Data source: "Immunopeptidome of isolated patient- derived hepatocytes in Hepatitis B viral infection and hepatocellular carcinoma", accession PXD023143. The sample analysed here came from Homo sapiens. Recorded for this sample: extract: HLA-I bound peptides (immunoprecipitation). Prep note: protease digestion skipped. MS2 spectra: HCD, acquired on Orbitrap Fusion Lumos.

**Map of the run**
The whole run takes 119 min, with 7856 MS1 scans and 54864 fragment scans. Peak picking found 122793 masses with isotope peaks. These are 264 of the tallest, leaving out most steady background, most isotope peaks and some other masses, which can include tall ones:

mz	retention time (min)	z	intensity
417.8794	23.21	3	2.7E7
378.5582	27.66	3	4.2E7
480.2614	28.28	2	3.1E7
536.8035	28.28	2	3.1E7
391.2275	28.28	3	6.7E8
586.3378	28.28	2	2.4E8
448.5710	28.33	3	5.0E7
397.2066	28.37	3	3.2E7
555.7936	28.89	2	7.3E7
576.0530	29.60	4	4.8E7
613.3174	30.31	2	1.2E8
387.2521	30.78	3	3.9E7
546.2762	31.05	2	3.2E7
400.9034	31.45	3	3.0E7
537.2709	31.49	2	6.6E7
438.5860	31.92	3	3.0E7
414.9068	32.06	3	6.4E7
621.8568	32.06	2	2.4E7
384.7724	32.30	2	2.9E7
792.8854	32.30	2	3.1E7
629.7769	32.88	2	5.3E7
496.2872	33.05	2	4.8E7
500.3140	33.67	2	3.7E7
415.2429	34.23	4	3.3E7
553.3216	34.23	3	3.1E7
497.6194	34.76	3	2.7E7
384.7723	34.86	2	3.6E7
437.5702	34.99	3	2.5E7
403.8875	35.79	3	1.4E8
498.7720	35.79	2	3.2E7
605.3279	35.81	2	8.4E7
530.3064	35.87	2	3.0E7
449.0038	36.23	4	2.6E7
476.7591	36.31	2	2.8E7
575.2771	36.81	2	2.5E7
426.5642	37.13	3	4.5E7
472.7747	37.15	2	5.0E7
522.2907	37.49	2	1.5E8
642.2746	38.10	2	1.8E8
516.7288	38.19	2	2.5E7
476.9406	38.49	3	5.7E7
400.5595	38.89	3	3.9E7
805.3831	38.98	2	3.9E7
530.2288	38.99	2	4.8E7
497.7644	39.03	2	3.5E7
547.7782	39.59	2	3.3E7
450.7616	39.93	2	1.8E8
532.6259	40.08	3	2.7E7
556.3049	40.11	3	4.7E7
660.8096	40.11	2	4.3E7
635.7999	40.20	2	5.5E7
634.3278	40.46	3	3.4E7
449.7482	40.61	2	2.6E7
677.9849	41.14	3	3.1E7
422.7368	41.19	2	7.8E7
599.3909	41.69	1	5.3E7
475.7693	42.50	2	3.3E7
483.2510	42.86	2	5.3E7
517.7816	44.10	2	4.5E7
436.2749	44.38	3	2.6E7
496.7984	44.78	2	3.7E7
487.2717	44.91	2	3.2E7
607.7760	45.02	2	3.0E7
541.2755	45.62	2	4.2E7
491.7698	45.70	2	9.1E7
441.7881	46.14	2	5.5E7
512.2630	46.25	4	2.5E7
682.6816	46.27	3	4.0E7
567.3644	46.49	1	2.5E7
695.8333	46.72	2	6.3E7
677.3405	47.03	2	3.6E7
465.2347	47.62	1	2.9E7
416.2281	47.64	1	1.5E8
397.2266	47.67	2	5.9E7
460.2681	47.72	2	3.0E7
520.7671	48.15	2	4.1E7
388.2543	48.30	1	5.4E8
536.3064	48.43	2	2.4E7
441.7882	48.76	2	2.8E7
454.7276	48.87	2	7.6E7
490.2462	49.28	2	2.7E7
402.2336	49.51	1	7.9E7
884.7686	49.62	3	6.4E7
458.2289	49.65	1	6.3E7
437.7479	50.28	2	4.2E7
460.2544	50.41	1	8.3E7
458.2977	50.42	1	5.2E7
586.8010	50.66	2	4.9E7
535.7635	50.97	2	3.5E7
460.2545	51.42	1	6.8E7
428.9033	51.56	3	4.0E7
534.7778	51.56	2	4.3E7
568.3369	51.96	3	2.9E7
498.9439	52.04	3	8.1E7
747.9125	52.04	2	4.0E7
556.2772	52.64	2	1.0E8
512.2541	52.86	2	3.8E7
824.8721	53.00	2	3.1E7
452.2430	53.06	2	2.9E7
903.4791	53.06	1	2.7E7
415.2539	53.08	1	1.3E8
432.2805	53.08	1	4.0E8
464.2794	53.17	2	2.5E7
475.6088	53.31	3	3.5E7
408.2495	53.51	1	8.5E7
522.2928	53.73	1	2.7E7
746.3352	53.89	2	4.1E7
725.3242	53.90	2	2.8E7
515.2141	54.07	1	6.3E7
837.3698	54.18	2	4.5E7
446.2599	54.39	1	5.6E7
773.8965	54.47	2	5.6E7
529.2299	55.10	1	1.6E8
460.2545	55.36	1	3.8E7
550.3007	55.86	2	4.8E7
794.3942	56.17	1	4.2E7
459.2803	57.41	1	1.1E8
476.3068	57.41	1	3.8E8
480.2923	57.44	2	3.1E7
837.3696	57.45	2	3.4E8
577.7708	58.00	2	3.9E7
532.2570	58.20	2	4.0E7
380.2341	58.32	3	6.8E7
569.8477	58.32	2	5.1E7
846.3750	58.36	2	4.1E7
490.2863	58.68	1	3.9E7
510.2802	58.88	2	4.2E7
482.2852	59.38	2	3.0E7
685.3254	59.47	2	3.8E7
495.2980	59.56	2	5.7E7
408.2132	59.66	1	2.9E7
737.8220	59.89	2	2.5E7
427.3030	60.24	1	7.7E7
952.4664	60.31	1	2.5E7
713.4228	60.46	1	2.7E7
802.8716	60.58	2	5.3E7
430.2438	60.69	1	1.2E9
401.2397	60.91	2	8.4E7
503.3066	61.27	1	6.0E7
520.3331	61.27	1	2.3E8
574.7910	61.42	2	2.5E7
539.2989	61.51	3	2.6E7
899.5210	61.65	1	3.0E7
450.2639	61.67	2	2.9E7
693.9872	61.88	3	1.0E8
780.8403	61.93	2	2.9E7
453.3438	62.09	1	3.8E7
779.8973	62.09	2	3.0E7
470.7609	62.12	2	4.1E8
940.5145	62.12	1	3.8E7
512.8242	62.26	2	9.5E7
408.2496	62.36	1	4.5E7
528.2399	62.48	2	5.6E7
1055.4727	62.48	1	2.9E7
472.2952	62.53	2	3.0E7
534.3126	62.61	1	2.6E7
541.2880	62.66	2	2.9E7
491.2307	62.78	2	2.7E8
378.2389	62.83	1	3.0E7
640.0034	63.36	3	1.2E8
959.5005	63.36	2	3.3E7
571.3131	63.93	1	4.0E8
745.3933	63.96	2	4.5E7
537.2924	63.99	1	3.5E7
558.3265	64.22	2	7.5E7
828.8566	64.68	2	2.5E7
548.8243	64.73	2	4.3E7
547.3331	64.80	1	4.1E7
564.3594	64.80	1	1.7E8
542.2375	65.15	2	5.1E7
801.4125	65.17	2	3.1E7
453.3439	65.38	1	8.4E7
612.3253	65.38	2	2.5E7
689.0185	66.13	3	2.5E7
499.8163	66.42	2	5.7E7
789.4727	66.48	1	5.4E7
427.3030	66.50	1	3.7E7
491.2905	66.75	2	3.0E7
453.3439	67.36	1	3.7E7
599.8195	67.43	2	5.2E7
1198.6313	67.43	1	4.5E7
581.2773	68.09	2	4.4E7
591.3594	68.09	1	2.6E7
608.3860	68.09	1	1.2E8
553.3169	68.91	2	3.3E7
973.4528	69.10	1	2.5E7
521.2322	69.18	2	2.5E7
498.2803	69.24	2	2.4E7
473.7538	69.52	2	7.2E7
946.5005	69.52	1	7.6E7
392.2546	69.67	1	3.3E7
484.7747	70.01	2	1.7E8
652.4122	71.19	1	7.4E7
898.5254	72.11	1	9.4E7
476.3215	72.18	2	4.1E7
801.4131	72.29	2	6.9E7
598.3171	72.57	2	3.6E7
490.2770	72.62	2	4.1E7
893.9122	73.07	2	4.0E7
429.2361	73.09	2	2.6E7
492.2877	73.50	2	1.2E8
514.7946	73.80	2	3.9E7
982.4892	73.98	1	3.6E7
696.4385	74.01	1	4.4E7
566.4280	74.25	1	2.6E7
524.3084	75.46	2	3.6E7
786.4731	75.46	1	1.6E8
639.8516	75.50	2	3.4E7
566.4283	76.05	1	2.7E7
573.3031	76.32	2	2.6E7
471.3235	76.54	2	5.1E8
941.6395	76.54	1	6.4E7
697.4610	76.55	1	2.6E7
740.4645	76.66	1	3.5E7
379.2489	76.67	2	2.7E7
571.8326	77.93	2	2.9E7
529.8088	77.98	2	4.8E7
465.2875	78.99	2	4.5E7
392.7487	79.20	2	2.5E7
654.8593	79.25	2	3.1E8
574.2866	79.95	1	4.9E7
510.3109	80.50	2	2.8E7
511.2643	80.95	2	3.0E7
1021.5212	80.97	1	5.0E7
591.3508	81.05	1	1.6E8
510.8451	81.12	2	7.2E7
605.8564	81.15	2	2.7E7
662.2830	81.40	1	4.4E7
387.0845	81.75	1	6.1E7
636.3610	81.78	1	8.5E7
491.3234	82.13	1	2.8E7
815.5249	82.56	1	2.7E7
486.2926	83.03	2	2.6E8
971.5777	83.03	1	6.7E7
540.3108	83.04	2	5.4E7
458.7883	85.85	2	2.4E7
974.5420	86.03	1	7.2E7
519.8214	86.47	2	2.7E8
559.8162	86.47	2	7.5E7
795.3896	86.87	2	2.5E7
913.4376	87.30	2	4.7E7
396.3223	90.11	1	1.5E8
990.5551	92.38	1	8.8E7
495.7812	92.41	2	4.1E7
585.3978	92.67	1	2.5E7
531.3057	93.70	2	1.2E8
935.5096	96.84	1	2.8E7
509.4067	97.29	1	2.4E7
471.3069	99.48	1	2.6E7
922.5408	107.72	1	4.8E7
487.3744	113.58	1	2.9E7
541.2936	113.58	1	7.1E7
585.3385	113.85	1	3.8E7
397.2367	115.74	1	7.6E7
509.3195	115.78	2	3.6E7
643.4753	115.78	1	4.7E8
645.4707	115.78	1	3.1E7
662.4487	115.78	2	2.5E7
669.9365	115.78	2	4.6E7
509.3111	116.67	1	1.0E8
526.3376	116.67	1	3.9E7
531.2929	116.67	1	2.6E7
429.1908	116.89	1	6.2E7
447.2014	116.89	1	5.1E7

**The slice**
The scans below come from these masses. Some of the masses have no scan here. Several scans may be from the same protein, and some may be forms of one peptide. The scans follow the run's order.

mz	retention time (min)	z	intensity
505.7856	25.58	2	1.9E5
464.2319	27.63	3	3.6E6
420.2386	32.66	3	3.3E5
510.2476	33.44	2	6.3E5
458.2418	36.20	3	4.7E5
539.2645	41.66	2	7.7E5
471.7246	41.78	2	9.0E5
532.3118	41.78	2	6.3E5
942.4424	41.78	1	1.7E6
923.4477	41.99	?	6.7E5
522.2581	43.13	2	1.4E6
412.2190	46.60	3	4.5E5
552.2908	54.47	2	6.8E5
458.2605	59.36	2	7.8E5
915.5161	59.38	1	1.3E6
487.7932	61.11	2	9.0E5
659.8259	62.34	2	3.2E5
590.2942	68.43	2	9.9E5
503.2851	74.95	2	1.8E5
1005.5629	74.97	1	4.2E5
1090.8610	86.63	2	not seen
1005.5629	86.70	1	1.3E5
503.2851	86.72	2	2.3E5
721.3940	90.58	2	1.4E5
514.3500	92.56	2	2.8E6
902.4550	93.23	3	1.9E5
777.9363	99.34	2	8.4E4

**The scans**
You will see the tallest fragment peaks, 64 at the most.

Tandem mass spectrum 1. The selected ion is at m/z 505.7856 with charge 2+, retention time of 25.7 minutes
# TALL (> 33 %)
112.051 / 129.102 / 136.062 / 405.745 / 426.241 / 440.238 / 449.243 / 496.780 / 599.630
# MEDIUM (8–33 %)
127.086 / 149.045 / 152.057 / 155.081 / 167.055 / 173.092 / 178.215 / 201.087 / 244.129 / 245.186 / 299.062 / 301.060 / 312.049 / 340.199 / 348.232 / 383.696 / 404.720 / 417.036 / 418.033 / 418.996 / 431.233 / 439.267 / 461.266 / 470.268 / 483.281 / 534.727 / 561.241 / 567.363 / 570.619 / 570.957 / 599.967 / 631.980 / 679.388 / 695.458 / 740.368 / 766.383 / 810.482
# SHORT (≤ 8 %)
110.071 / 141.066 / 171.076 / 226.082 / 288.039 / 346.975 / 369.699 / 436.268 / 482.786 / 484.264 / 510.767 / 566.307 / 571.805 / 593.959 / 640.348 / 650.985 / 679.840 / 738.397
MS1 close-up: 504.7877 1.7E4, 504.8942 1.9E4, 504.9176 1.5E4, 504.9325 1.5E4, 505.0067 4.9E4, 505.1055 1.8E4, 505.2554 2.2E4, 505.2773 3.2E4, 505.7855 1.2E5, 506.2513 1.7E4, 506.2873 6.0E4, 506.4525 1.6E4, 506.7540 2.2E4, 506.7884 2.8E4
Candidates: {"AEDKKGHLI": "99%"}
From: Acid ceramidase (ASAH1, Q13510)
Peak assignments:
b8++	440.24
y7++	405.75
precursor-H2O++	496.78
a2+	173.09
b7+	766.38
b2+	201.09
y7+	810.48
y2+	245.19
y5+	567.36
b7++	383.70
y6++	348.23
y4+	439.27
y6+	695.46
y8-H2O++	461.27
b8-H2O++	431.23
y8++	470.27
imm(H)	110.07
int. KGHL	436.27

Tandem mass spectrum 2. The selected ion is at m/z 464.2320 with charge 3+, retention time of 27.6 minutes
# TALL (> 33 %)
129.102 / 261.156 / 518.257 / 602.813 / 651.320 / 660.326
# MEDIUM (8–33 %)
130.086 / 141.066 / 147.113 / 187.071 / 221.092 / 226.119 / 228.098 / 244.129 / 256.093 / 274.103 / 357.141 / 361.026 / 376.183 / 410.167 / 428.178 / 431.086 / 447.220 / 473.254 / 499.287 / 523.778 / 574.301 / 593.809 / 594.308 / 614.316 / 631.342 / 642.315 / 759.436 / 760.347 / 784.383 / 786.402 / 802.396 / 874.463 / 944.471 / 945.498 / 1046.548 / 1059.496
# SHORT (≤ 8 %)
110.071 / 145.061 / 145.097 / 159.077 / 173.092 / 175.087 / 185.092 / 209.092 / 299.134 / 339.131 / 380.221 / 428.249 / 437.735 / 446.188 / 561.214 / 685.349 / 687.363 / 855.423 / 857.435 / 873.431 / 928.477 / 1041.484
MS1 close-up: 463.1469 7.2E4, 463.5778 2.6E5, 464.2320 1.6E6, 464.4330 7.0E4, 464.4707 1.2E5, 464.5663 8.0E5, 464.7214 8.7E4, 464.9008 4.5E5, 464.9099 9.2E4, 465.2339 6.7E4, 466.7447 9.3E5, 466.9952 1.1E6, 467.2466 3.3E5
Candidates: unknown

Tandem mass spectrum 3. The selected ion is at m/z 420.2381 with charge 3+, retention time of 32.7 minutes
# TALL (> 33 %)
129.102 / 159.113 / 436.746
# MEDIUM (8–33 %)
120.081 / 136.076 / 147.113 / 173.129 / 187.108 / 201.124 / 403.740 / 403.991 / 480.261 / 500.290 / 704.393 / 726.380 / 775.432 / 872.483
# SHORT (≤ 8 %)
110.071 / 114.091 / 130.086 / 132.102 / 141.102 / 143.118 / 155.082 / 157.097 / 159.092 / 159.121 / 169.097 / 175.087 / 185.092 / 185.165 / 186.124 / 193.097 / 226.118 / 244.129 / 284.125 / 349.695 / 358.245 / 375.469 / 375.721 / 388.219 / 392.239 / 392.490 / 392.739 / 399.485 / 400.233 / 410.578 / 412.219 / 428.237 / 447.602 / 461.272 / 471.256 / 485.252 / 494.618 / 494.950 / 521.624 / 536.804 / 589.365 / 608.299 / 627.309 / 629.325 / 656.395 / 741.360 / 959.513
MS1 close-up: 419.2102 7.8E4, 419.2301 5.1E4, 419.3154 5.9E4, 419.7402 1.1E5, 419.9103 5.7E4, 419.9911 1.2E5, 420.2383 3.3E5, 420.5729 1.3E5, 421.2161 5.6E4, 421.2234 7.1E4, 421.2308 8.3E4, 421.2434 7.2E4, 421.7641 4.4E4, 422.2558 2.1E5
Candidates: no confident match

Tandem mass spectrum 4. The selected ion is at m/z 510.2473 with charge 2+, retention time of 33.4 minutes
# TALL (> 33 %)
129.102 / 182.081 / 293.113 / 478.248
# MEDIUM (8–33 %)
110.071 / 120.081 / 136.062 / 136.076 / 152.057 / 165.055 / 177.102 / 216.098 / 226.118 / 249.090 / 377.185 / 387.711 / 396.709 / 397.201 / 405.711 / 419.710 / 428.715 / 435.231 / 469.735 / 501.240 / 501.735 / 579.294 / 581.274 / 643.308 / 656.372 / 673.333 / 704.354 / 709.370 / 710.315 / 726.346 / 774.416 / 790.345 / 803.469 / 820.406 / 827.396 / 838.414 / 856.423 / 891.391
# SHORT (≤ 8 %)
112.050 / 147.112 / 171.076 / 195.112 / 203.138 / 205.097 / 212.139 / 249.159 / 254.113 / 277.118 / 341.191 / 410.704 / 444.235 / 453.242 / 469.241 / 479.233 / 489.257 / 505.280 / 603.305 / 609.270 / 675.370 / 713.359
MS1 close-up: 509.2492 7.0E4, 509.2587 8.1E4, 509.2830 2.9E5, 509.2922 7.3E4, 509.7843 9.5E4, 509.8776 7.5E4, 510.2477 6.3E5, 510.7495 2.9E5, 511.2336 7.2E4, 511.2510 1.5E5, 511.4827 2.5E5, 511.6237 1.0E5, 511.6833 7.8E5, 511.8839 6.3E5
Candidates: {"KTM[Oxidation]KGFEY": "99%"}
From: PRELI domain-containing protein 1, mitochondrial (PRELID1, Q9Y255)
Peak assignments:
precursor-CH4SO++	478.25
y1+	182.08
y2-H2O+	293.11
imm(Y)	136.08
y7+	891.39
precursor-NH3++	501.74
imm(F)	120.08
b7+	838.41
b7++	419.71
y7-CH4SO+	827.40
precursor-H2O++	501.24
b7-CH4SO+	774.42
y5+	643.31
y6+	790.35
b7-H2O+	820.41
b3+	377.19
b6+	709.37
y6-CH4SO+	726.35
b7-H2O++	410.70
b4+	505.28
b2-H2O+	212.14

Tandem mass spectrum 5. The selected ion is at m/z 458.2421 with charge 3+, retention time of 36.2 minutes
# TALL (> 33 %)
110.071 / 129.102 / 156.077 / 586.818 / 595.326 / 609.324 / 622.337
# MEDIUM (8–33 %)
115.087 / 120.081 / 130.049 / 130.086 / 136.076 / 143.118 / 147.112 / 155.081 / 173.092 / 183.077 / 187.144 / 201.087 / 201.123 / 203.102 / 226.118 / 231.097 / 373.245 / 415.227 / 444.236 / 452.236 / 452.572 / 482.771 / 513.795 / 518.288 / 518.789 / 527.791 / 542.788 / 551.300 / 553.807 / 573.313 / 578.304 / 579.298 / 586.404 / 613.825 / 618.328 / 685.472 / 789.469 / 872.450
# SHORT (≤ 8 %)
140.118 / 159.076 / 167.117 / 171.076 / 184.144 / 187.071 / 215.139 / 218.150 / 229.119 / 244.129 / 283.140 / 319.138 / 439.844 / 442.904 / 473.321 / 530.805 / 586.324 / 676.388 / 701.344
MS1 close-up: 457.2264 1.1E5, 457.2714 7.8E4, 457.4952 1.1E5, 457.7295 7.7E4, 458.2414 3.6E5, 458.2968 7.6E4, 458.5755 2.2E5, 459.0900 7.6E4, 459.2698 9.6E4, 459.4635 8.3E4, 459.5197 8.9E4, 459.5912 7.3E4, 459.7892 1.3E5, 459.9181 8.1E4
Candidates: {"[Acetyl]-SAAGARGLRATYH": "90%"}
From: Mitochondrial pyruvate carrier 2 (MPC2, O95563)
Peak assignments:
y1+	156.08
b12++	609.32
y11++	586.82
imm(H)	110.07
y12++	622.34
y10++	551.30
y12+++	415.23
y11-NH3++	578.30
imm(Y)	136.08
b2-H2O+	183.08
b11++	527.79
y10-NH3++	542.79
precursor-H2O+++ isotope	452.57
precursor-H2O+++	452.24
b11-H2O++	518.79
b2+	201.09
a2+	173.09
b1+	130.05
y12-NH3++	613.83
a3+	244.13
y2+	319.14

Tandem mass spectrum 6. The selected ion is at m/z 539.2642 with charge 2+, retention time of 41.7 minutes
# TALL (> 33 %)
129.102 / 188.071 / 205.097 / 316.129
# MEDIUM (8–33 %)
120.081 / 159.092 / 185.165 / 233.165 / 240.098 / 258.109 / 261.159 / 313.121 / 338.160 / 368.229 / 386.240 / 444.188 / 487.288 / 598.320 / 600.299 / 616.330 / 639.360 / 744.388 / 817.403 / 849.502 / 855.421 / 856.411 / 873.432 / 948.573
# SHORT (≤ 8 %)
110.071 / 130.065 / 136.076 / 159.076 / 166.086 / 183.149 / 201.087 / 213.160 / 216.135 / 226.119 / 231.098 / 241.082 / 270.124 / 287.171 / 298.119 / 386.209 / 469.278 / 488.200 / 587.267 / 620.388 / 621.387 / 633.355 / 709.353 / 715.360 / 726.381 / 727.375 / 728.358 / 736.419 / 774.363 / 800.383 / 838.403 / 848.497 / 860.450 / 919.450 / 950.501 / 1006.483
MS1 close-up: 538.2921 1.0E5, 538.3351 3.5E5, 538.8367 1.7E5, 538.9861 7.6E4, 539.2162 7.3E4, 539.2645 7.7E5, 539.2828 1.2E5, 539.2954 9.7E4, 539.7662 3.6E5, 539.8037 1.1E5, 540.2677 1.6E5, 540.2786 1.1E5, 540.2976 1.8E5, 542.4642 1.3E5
Candidates: {"ASKVTEQEW": "99%"}
From: Clathrin light chain B (CLTB, P09497)
Peak assignments:
y1+	205.10
y2-H2O+	316.13
b8+	873.43
imm(W)	159.09
b4+	386.24
b7+	744.39
b6+	616.33
b8-NH3+	856.41
b8-H2O+	855.42
b4-H2O+	368.23
b6-H2O+	598.32
y3-H2O+	444.19
b5+	487.29
b3+	287.17
y7+	919.45
b7-H2O+	726.38
b2+	159.08
int. TEQE	488.20
b5-H2O+	469.28
y8+	1006.48

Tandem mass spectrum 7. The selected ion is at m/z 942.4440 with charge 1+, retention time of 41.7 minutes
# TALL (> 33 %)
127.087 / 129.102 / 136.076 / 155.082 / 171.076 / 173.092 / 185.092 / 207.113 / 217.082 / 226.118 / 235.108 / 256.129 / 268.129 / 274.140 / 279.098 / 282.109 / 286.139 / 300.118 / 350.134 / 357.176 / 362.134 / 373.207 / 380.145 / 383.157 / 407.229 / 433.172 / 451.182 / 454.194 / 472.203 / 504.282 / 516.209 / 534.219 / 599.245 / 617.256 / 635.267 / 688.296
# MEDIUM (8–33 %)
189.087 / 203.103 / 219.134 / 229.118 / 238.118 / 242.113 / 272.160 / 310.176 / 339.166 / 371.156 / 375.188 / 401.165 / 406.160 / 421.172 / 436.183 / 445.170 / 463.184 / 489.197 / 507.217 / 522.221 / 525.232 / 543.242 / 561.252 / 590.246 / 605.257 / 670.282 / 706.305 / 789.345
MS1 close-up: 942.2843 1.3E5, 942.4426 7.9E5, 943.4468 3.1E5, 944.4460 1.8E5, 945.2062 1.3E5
Candidates: {"AYDTTTATV": "98%"}
From: RNA-binding protein EWS (EWSR1, Q01844)
Peak assignments:
b3+	350.13
a2+	207.11
b4+	451.18
imm(Y)	136.08
int. TTA-H2O	256.13
b5-H2O+	534.22
b2+	235.11
int. YDT-H2O	362.13
b4-H2O+	433.17
int. YDT	380.15
b6-H2O+	635.27
y4-H2O+	373.21
int. TTA	274.14
y2+	219.13
b7-H2O+	706.31
int. TTTA	375.19
y3-H2O+	272.16

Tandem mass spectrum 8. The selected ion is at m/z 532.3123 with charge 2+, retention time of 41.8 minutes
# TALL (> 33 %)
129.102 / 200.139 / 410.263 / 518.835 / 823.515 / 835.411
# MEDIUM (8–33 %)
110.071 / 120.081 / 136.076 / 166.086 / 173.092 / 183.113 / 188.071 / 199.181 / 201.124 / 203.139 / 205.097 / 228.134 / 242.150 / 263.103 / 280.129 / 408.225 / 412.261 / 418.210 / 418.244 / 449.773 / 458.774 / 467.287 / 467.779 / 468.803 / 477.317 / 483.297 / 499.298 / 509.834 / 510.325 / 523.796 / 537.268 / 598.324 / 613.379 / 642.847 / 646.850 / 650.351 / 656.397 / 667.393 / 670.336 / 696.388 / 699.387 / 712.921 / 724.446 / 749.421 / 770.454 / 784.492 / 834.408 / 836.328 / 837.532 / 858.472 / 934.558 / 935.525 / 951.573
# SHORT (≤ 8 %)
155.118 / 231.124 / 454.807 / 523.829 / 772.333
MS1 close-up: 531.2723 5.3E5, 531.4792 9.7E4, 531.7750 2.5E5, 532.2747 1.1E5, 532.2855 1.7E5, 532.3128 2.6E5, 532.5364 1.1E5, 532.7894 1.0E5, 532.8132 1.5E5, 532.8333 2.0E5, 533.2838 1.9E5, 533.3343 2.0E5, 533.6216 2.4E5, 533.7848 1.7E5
Candidates: {"KSVVLEKNF": "99%"}
From: TBC1 domain family member 4 (TBC1D4, O60343)
Peak assignments:
imm(F)	120.08
b7+	784.49
b5-NH3+	510.33
y1+	166.09
y5+	650.35
y3+	408.23
b6+	656.40
y8+	935.53
y2+	280.13
y2-NH3+	263.10
y6+	749.42
precursor-NH3++	523.80
b8++	449.77
y4+	537.27

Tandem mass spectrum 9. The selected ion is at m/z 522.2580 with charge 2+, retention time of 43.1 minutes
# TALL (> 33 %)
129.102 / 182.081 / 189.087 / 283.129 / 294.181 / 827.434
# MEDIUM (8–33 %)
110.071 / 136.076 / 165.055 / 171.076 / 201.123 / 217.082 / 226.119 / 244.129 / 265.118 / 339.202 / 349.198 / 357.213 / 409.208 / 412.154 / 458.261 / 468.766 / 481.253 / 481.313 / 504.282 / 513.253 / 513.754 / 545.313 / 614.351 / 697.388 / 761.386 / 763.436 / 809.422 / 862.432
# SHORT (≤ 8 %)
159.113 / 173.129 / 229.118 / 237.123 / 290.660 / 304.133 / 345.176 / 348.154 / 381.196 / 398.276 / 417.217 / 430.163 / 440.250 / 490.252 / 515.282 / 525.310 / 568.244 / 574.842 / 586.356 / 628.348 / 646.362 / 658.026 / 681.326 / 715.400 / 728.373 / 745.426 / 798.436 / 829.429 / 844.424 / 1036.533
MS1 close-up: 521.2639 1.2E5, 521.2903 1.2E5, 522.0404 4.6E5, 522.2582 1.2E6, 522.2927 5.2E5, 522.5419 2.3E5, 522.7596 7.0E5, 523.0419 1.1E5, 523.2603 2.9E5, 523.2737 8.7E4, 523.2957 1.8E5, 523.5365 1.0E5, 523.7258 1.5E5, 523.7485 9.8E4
Candidates: {"SEKLGVM[Oxidation]TY": "99%"}
From: ATP-dependent zinc metalloprotease YME1L1 (YME1L1, Q96TA2)
Peak assignments:
y2+	283.13
a2+	189.09
y1+	182.08
y7+	827.43
b6+	614.35
b2+	217.08
imm(Y)	136.08
b7-CH4SO+	697.39
b7+	761.39
y3-H2O+	412.15
b4+	458.26
y2-H2O+	265.12
y7-H2O+	809.42
precursor-H2O++ isotope	513.75
y7-CH4SO+	763.44
precursor-H2O++	513.25
b8+	862.43
b8-H2O+	844.42
int. KLGV	398.28
b4-H2O+	440.25
int. LGVM[Oxidation]	417.22
b7++	381.20
y6-H2O+	681.33
y3+	430.16
int. GVM[Oxidation]	304.13
b5+	515.28
y5-H2O+	568.24
a6+	586.36
b3+	345.18
b8-CH4SO+	798.44

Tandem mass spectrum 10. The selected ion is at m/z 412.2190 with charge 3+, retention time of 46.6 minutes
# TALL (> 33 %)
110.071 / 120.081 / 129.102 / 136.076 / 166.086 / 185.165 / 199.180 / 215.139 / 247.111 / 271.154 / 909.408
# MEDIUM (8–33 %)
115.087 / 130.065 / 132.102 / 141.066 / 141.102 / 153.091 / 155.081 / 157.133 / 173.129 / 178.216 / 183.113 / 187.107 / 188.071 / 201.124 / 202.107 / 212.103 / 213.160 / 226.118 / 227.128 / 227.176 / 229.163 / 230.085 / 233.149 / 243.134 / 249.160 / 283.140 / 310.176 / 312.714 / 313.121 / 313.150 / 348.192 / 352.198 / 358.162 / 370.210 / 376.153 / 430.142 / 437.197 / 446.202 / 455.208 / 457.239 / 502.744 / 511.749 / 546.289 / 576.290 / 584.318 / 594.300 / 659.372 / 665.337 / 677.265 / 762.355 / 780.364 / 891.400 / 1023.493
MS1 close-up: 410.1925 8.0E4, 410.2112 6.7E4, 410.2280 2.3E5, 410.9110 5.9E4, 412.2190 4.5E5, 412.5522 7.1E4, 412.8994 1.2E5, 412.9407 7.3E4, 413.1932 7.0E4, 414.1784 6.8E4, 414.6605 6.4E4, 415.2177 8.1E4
Candidates: {"VLLEDAHSHTL": "99%"}
From: Sialoadhesin (SIGLEC1, Q9BZZ2)
Peak assignments:
a2+	185.17
y8+	909.41
y2-H2O+	215.14
imm(H)	110.07
y7+	780.36
y8-H2O+	891.40
y9++	511.75
y8-H2O++	446.20
y7-H2O+	762.36
y2+	233.15
y8++	455.21
y5+	594.30
b2+	213.16
y3+	370.21
y9-H2O++	502.74
y6+	665.34
y3-H2O+	352.20
y1+	132.10
y4+	457.24
int. LED	358.16
y5-H2O+	576.29

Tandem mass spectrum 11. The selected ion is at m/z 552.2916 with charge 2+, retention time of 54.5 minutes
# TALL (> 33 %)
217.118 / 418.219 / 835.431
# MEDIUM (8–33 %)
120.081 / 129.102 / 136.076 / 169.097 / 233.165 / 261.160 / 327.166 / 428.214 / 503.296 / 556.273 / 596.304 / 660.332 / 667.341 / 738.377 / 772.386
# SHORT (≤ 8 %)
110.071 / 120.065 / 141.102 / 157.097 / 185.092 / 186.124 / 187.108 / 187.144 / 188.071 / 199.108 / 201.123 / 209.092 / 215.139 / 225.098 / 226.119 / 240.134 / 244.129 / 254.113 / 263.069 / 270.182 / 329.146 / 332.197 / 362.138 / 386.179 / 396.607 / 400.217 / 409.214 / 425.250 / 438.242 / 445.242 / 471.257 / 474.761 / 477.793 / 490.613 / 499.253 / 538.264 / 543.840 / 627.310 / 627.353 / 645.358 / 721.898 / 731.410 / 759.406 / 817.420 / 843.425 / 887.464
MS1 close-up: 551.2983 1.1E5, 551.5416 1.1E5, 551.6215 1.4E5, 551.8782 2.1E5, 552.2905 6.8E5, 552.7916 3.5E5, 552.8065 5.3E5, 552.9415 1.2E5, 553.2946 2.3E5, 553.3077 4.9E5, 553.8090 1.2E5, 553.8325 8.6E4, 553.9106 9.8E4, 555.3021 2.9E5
Candidates: {"FLAPSSGVQPT": "99%"}
From: Desmoglein-2 (DSG2, Q14126)
Peak assignments:
y2+	217.12
b2+	261.16
a2+	233.17
int. PSSGVQ	556.27
imm(F)	120.08
int. PSSGV	428.21
y8+	772.39
b7+	660.33
y3-H2O+	327.17
b8+	759.41
y2-H2O+	199.11
b9+	887.46
b3+	332.20
int. SGV	244.13
int. PSSG	329.15
y1+	120.07
a8+	731.41
int. SGV-H2O	226.12
y9+	843.43

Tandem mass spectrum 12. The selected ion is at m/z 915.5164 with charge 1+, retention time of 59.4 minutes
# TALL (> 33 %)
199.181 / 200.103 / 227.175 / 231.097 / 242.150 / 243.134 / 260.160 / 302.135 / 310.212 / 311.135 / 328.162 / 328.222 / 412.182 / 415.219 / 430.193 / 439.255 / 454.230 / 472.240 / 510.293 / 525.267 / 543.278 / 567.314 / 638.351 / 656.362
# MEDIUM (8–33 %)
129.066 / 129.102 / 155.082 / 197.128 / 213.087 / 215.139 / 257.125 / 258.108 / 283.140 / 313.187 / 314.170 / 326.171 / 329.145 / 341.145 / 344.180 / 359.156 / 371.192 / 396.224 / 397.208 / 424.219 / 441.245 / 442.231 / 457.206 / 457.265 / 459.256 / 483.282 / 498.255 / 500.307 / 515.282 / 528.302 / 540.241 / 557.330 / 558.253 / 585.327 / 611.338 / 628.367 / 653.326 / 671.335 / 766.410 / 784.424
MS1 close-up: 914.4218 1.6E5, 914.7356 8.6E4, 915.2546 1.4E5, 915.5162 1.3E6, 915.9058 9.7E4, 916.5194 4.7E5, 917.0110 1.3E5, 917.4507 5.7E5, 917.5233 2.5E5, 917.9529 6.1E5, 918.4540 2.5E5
Candidates: {"ILTEAGAQL": "99%"}
From: Sialoadhesin (SIGLEC1, Q9BZZ2)
Peak assignments:
int. TEA	302.14
int. LTEA	415.22
y2-H2O+	242.15
b7-H2O+	638.35
b2+	227.18
int. AGA	200.10
int. AGAQ	328.16
b6-H2O+	567.31
y2+	260.16
a2+	199.18
b3+	328.22
b5-H2O+	510.29
b4-H2O+	439.26
b7+	656.36
int. GAQ	257.13
int. LTE-H2O	326.17
int. EAGA	329.15
y5+	459.26
y5-NH3+	442.23
y7-H2O+	671.34
y4-NH3+	371.19
b6+	585.33
int. LTE	344.18
b5+	528.30
b8-H2O+	766.41
b4+	457.27
a5+	500.31
a6+	557.33
int. TEAG	359.16
y3-H2O+	313.19
a7+	628.37
int. EAG	258.11
b8+	784.42

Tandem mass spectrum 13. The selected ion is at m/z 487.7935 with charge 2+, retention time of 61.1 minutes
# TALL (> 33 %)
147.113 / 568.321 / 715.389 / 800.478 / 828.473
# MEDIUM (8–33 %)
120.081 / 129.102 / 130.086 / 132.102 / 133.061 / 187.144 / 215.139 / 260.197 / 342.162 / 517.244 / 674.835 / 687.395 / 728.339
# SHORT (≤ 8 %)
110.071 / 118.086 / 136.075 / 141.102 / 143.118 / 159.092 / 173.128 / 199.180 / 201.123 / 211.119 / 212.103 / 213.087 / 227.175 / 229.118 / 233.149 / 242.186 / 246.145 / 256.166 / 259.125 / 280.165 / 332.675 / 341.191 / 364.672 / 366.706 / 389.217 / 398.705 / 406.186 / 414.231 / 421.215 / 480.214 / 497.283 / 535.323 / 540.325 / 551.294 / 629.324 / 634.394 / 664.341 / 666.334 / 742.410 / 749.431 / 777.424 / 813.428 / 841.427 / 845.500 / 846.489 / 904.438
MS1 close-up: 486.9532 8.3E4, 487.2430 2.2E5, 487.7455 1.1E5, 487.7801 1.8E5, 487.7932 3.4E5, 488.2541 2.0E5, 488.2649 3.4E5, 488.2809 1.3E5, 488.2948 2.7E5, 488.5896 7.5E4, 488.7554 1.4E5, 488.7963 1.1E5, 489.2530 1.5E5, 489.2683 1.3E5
Candidates: {"[Acetyl]-AARVGAFLK": "99%"}
From: NADH dehydrogenase [ubiquinone] 1 alpha subcomplex subunit 3 (NDUFA3, O95167)
Peak assignments:
b7+	715.39
b8+	828.47
a8+	800.48
y1+	147.11
b6+	568.32
y1-H2O+	129.10
a7+	687.40
imm(F)	120.08
y1-NH3+	130.09
y2+	260.20
y6+	634.39
y5+	535.32
a6+	540.33
b5+	497.28
y2-H2O+	242.19
b3+	341.19
b6-NH3+	551.29
int. GAFL	389.22

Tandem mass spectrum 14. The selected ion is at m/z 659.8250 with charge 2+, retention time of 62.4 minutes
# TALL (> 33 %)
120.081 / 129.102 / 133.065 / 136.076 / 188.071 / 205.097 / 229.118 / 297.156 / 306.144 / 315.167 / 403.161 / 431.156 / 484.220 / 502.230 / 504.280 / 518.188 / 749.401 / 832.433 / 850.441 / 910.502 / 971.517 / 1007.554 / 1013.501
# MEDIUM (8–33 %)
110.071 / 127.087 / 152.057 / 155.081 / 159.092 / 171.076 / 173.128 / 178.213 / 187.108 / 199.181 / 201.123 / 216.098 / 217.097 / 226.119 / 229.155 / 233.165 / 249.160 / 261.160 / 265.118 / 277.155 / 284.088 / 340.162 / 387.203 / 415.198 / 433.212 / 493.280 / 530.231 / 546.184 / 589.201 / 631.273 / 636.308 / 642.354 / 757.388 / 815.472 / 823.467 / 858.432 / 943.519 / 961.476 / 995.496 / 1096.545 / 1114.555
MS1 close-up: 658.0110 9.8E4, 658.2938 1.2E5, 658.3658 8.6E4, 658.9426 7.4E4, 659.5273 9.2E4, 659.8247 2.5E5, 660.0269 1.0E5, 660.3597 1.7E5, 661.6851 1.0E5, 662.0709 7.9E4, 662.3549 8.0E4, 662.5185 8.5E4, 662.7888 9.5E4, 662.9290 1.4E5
Candidates: {"TTHPAQLTYTW": "99%"}
From: Sialoadhesin (SIGLEC1, Q9BZZ2)
Peak assignments:
imm(Y)	136.08
b8-H2O+	832.43
y1+	205.10
y2+	306.14
b8+	850.44
int. PAQ	297.16
b9+	1013.50
b7+	749.40
b10+	1114.56
b9-H2O+	995.50
b10-H2O+	1096.55
imm(W)	159.09
imm(H)	110.07
b6+	636.31
b3+	340.16
y8-H2O+	961.48

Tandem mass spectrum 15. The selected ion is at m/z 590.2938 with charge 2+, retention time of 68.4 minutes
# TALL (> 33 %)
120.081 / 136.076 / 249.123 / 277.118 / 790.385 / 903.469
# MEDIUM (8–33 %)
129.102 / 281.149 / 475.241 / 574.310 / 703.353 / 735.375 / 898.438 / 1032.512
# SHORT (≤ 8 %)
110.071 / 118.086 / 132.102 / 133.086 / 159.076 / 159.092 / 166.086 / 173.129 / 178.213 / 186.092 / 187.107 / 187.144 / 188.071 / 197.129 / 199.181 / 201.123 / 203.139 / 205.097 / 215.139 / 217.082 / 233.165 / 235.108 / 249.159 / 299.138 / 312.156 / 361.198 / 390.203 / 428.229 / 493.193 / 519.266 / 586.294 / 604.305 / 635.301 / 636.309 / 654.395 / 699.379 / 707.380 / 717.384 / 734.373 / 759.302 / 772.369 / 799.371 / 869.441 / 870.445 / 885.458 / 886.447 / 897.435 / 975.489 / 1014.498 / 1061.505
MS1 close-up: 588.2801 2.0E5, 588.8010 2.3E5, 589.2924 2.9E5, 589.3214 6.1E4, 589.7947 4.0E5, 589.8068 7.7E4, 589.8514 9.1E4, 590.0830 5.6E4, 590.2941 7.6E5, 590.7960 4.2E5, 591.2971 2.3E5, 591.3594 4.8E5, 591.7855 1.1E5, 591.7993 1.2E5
Candidates: {"FEISEVNRW": "99%"}
From: Sialoadhesin (SIGLEC1, Q9BZZ2)
Peak assignments:
y6+	790.39
y7+	903.47
b2+	277.12
a2+	249.12
imm(F)	120.08
y5+	703.35
y4+	574.31
y8+	1032.51
y3+	475.24
int. IS	201.12
int. IS-CO	173.13
y8-H2O+	1014.50
b3+	390.20
y6-H2O+	772.37
y7-H2O+	885.46
y7-NH3+	886.45
int. SE	217.08
b8+	975.49
y1+	205.10
y2+	361.20
imm(W)	159.09

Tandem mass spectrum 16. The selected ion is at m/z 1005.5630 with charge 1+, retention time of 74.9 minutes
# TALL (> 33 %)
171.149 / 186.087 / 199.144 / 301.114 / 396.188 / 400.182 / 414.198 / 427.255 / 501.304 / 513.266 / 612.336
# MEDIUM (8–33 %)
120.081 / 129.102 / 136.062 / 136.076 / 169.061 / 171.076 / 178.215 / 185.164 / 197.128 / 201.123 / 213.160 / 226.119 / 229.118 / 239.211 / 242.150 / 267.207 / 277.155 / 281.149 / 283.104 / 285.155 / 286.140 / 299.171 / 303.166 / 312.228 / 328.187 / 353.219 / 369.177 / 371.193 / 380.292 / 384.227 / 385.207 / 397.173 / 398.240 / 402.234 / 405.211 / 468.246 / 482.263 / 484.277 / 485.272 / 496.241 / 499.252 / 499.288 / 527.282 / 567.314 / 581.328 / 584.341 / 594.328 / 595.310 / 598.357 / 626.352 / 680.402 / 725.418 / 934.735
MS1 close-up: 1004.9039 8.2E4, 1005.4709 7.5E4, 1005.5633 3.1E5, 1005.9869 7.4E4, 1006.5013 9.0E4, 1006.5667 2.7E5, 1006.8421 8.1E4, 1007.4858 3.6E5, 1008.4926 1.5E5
Candidates: {"VVLDGQIYV": "95%"}
From: Kelch-like protein 18 (KLHL18, O94889)
Peak assignments:
int. LDGQ	414.20
int. DGQ	301.11
b6+	612.34
b2+	199.14
a2+	171.15
b4+	427.26
int. GQI	299.17
b3+	312.23
imm(Y)	136.08
b7+	725.42
b6-H2O+	594.33
b6-NH3+	595.31
y2+	281.15
int. VLD	328.19
b5+	484.28
a6+	584.34
int. VLDG	385.21
int. LDG	286.14
int. QIY	405.21

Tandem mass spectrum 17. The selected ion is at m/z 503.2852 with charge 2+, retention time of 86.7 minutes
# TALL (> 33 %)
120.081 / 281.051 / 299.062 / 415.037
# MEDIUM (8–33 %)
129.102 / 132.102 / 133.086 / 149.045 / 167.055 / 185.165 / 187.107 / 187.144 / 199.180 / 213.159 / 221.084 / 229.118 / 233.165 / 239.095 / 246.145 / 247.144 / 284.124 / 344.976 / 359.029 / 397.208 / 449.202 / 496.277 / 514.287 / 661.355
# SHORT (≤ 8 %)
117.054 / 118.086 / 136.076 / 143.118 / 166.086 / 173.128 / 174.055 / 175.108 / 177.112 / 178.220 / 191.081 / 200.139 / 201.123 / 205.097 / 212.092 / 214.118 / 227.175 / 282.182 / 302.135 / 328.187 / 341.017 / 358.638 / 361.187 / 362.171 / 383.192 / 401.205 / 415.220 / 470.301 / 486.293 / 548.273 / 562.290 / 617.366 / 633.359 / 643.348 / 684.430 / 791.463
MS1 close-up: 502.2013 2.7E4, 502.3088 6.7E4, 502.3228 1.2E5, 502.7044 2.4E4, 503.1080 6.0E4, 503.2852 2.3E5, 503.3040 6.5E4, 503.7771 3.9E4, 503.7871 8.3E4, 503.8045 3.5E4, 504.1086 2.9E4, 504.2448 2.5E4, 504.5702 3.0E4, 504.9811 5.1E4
Candidates: {"IVDSVFVNL": "99%"}
From: Intermembrane lipid transfer protein VPS13B (VPS13B, Q7Z7G8)
Peak assignments:
imm(F)	120.08
a2+	185.17
int. DSVF	449.20
y1+	132.10
y2-NH3+	229.12
y2+	246.15
b6+	661.36
b4-H2O+	397.21
b2+	213.16
b5-H2O+	496.28
int. VDS-H2O	284.12
b5+	514.29
b4+	415.22
b3+	328.19
a5+	486.29
int. VDS	302.14
b6-H2O+	643.35
int. VDSV	401.21
int. FVN	361.19
a6+	633.36

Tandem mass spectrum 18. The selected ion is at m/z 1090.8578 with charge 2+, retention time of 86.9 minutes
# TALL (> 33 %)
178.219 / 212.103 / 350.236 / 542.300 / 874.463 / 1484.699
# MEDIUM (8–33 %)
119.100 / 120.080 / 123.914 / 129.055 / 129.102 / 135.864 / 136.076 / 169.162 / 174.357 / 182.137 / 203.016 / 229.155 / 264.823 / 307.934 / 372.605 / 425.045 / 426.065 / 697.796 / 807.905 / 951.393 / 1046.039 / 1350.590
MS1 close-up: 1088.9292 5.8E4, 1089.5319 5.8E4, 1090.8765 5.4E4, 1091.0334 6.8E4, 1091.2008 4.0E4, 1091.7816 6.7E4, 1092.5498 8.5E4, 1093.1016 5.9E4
Candidates: unassigned

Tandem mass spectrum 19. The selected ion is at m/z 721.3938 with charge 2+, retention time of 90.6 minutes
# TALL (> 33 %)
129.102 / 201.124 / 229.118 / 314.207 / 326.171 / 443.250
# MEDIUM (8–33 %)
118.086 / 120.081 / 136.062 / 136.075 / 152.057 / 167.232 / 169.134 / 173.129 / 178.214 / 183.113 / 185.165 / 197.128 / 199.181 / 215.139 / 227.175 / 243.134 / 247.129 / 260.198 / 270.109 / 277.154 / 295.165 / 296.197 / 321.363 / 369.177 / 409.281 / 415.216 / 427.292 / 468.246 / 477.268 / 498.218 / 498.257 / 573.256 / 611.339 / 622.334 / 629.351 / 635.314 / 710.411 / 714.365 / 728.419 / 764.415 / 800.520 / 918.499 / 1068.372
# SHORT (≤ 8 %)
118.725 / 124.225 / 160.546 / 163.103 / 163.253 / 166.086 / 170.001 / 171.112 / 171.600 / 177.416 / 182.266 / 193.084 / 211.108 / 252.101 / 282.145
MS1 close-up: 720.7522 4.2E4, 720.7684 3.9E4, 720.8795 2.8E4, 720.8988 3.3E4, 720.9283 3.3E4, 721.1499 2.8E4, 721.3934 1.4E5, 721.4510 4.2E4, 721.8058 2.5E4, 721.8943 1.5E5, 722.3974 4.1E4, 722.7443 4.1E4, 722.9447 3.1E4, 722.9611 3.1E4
Candidates: {"SLILSDVVGDPVEV": "99%"}
From: Glycerate kinase (GLYCTK, Q8IVS8)
Peak assignments:
y2-H2O+	229.12
b3+	314.21
b2+	201.12
y4+	443.25
int. PVE	326.17
b2-H2O+	183.11
b4-H2O+	409.28
b3-H2O+	296.20
int. PV	197.13
b4+	427.29
a2+	173.13
b7+	728.42
int. PV-CO	169.13
int. LI	227.18
y2+	247.13
int. VGDP	369.18
y7+	714.37
int. LI-CO	199.18
b6-H2O+	611.34
b7-H2O+	710.41
b6+	629.35
int. LSDV	415.22
int. GDP	270.11
y1+	118.09

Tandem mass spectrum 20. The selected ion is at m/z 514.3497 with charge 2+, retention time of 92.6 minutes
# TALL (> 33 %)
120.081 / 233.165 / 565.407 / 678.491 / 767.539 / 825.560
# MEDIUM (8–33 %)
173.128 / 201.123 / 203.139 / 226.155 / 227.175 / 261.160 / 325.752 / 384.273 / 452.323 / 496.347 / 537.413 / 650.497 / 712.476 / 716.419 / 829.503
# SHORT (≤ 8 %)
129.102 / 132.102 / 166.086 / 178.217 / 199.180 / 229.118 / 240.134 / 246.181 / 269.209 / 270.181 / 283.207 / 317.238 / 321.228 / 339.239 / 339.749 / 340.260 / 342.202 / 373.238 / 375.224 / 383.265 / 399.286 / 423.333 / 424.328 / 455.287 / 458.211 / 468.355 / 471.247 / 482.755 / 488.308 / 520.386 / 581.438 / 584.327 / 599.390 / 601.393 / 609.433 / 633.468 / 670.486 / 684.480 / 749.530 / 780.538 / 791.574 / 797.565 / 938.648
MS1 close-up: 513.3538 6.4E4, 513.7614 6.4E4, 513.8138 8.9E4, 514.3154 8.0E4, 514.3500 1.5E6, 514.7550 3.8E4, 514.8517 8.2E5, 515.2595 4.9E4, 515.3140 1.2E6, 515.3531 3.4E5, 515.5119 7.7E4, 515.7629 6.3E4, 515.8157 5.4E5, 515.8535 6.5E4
Candidates: {"FLPKLLLLA": "99%"}
From: Sialoadhesin (SIGLEC1, Q9BZZ2)
Peak assignments:
int. PKLLL	565.41
a2+	233.17
y7+	767.54
int. PKLLLL	678.49
b7+	825.56
imm(F)	120.08
y2+	203.14
b2+	261.16
int. LPKL	452.32
b6+	712.48
y7++	384.27
int. PK	226.16
int. LL	227.18
int. LPK	339.24
int. LL-CO	199.18
int. KLLL	468.36
int. LLL	340.26
a7+	797.57
b5+	599.39
b8+	938.65
y6+	670.49
a6+	684.48

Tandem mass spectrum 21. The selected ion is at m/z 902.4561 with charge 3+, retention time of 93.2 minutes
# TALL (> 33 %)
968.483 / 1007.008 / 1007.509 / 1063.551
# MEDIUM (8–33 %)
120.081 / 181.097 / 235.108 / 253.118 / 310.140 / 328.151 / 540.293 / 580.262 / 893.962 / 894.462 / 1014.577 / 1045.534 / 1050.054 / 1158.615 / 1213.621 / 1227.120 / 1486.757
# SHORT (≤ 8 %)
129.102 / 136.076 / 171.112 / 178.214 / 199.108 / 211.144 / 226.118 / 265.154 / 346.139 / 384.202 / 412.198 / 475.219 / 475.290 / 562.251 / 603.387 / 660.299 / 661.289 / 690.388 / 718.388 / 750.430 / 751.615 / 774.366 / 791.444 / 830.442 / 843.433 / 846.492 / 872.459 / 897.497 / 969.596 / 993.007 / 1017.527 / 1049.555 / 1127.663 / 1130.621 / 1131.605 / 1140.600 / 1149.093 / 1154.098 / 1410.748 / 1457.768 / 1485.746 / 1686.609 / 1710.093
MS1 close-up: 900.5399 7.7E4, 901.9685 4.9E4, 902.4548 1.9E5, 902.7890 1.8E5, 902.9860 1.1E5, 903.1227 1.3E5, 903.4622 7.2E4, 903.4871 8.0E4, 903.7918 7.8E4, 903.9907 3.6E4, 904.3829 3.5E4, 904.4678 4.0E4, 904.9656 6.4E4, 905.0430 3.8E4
Candidates: {"[Gln->pyro-Glu]-QDFIPRLDPRYTTVTPELPTEFS": "90%"}
From: Transmembrane protein 135 (TMEM135, Q86UB9)
Peak assignments:
b8+	968.48
b17++ isotope	1007.51
b17++	1007.01
b18++	1063.55
imm(F)	120.08
y5+	580.26
b15++ isotope	894.46
b21++	1227.12
int. TPE	328.15
int. TPE-H2O	310.14
y2+	253.12
int. TP-H2O	181.10
b12+ isotope	1486.76
b15++	893.96
y2-H2O+	235.11
int. TP	199.11
b12+	1485.75
b14++	843.43
y5-H2O+	562.25
int. TP-CO	171.11
imm(Y)	136.08
int. IP	211.14
a3+	346.14
int. PTEF	475.22
int. PRYTTV	718.39

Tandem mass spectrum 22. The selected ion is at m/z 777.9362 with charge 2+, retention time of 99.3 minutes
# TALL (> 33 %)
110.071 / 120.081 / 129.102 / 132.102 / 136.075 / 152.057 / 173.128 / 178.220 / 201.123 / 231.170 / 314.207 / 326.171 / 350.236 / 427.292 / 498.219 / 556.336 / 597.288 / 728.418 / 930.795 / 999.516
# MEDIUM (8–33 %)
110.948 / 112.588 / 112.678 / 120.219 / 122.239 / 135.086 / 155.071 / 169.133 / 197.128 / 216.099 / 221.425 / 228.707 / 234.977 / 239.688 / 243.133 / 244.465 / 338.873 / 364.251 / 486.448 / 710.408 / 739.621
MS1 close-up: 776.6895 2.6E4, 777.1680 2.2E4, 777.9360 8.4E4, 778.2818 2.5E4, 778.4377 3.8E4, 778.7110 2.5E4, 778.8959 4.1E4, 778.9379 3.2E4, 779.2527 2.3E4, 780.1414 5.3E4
Relative to scan 19, this peptide measures about 113.08 Da heavier. Shared peaks include scan 19's b2+, b3+, b4+ and b7+. Shifted by that mass: that scan's y1+ to 231.17 (y2+ here), y4+ to 556.34 (y5+ here).
Candidates: {"SLILSDVVGDPVEVI": "99%"}
From: Glycerate kinase (GLYCTK, Q8IVS8)
Peak assignments:
int. PVE	326.17
b3+	314.21
b2+	201.12
y2+	231.17
b7+	728.42
a2+	173.13
y1+	132.10
y5+	556.34
b4+	427.29
b7-H2O+	710.41

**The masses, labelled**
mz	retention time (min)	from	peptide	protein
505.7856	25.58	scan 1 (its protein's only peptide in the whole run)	AEDKKGHLI	ASAH1 (rests on one peptide)
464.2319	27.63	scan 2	not assigned	-
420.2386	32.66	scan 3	not assigned	-
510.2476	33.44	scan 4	KTM[Oxidation]KGFEY	PRELID1
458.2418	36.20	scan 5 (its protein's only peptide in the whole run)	[Acetyl]-SAAGARGLRATYH	MPC2 (rests on one peptide)
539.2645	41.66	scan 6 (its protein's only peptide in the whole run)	ASKVTEQEW	CLTB (rests on one peptide)
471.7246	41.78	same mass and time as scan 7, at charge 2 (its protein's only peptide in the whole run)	AYDTTTATV	EWSR1 (rests on one peptide)
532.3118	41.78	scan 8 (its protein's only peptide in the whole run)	KSVVLEKNF	TBC1D4 (rests on one peptide)
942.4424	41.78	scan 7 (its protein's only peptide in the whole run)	AYDTTTATV	EWSR1 (rests on one peptide)
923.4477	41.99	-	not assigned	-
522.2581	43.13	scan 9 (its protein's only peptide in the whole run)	SEKLGVM[Oxidation]TY	YME1L1 (rests on one peptide)
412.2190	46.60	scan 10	VLLEDAHSHTL	SIGLEC1
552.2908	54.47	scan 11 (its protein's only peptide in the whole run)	FLAPSSGVQPT	DSG2 (rests on one peptide)
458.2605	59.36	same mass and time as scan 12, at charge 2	ILTEAGAQL	SIGLEC1
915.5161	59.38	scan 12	ILTEAGAQL	SIGLEC1
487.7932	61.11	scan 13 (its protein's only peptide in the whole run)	[Acetyl]-AARVGAFLK	NDUFA3 (rests on one peptide)
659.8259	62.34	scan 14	TTHPAQLTYTW	SIGLEC1
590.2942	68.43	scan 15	FEISEVNRW	SIGLEC1
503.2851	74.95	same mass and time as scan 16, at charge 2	VVLDGQIYV	KLHL18
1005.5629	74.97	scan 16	VVLDGQIYV	KLHL18
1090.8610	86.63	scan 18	not assigned	-
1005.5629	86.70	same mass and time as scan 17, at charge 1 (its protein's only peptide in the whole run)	IVDSVFVNL	VPS13B (rests on one peptide)
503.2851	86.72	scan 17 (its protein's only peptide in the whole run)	IVDSVFVNL	VPS13B (rests on one peptide)
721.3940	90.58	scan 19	SLILSDVVGDPVEV	GLYCTK
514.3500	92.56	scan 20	FLPKLLLLA	SIGLEC1
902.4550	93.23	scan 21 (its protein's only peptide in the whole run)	[Gln->pyro-Glu]-QDFIPRLDPRYTTVTPELPTEFS	TMEM135 (rests on one peptide)
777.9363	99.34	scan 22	SLILSDVVGDPVEVI	GLYCTK

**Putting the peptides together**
- Scans 10, 12, 14, 15 and 20: 5 peptides of Sialoadhesin (SIGLEC1, Q9BZZ2). These scans cover residues 3-11, 117-125, 365-375, 776-784 and 1111-1121 of its 1709 residues.
- Scans 19 and 22: 2 peptides of Glycerate kinase (GLYCTK, Q8IVS8). These scans cover residues 238-252 of its 523 residues.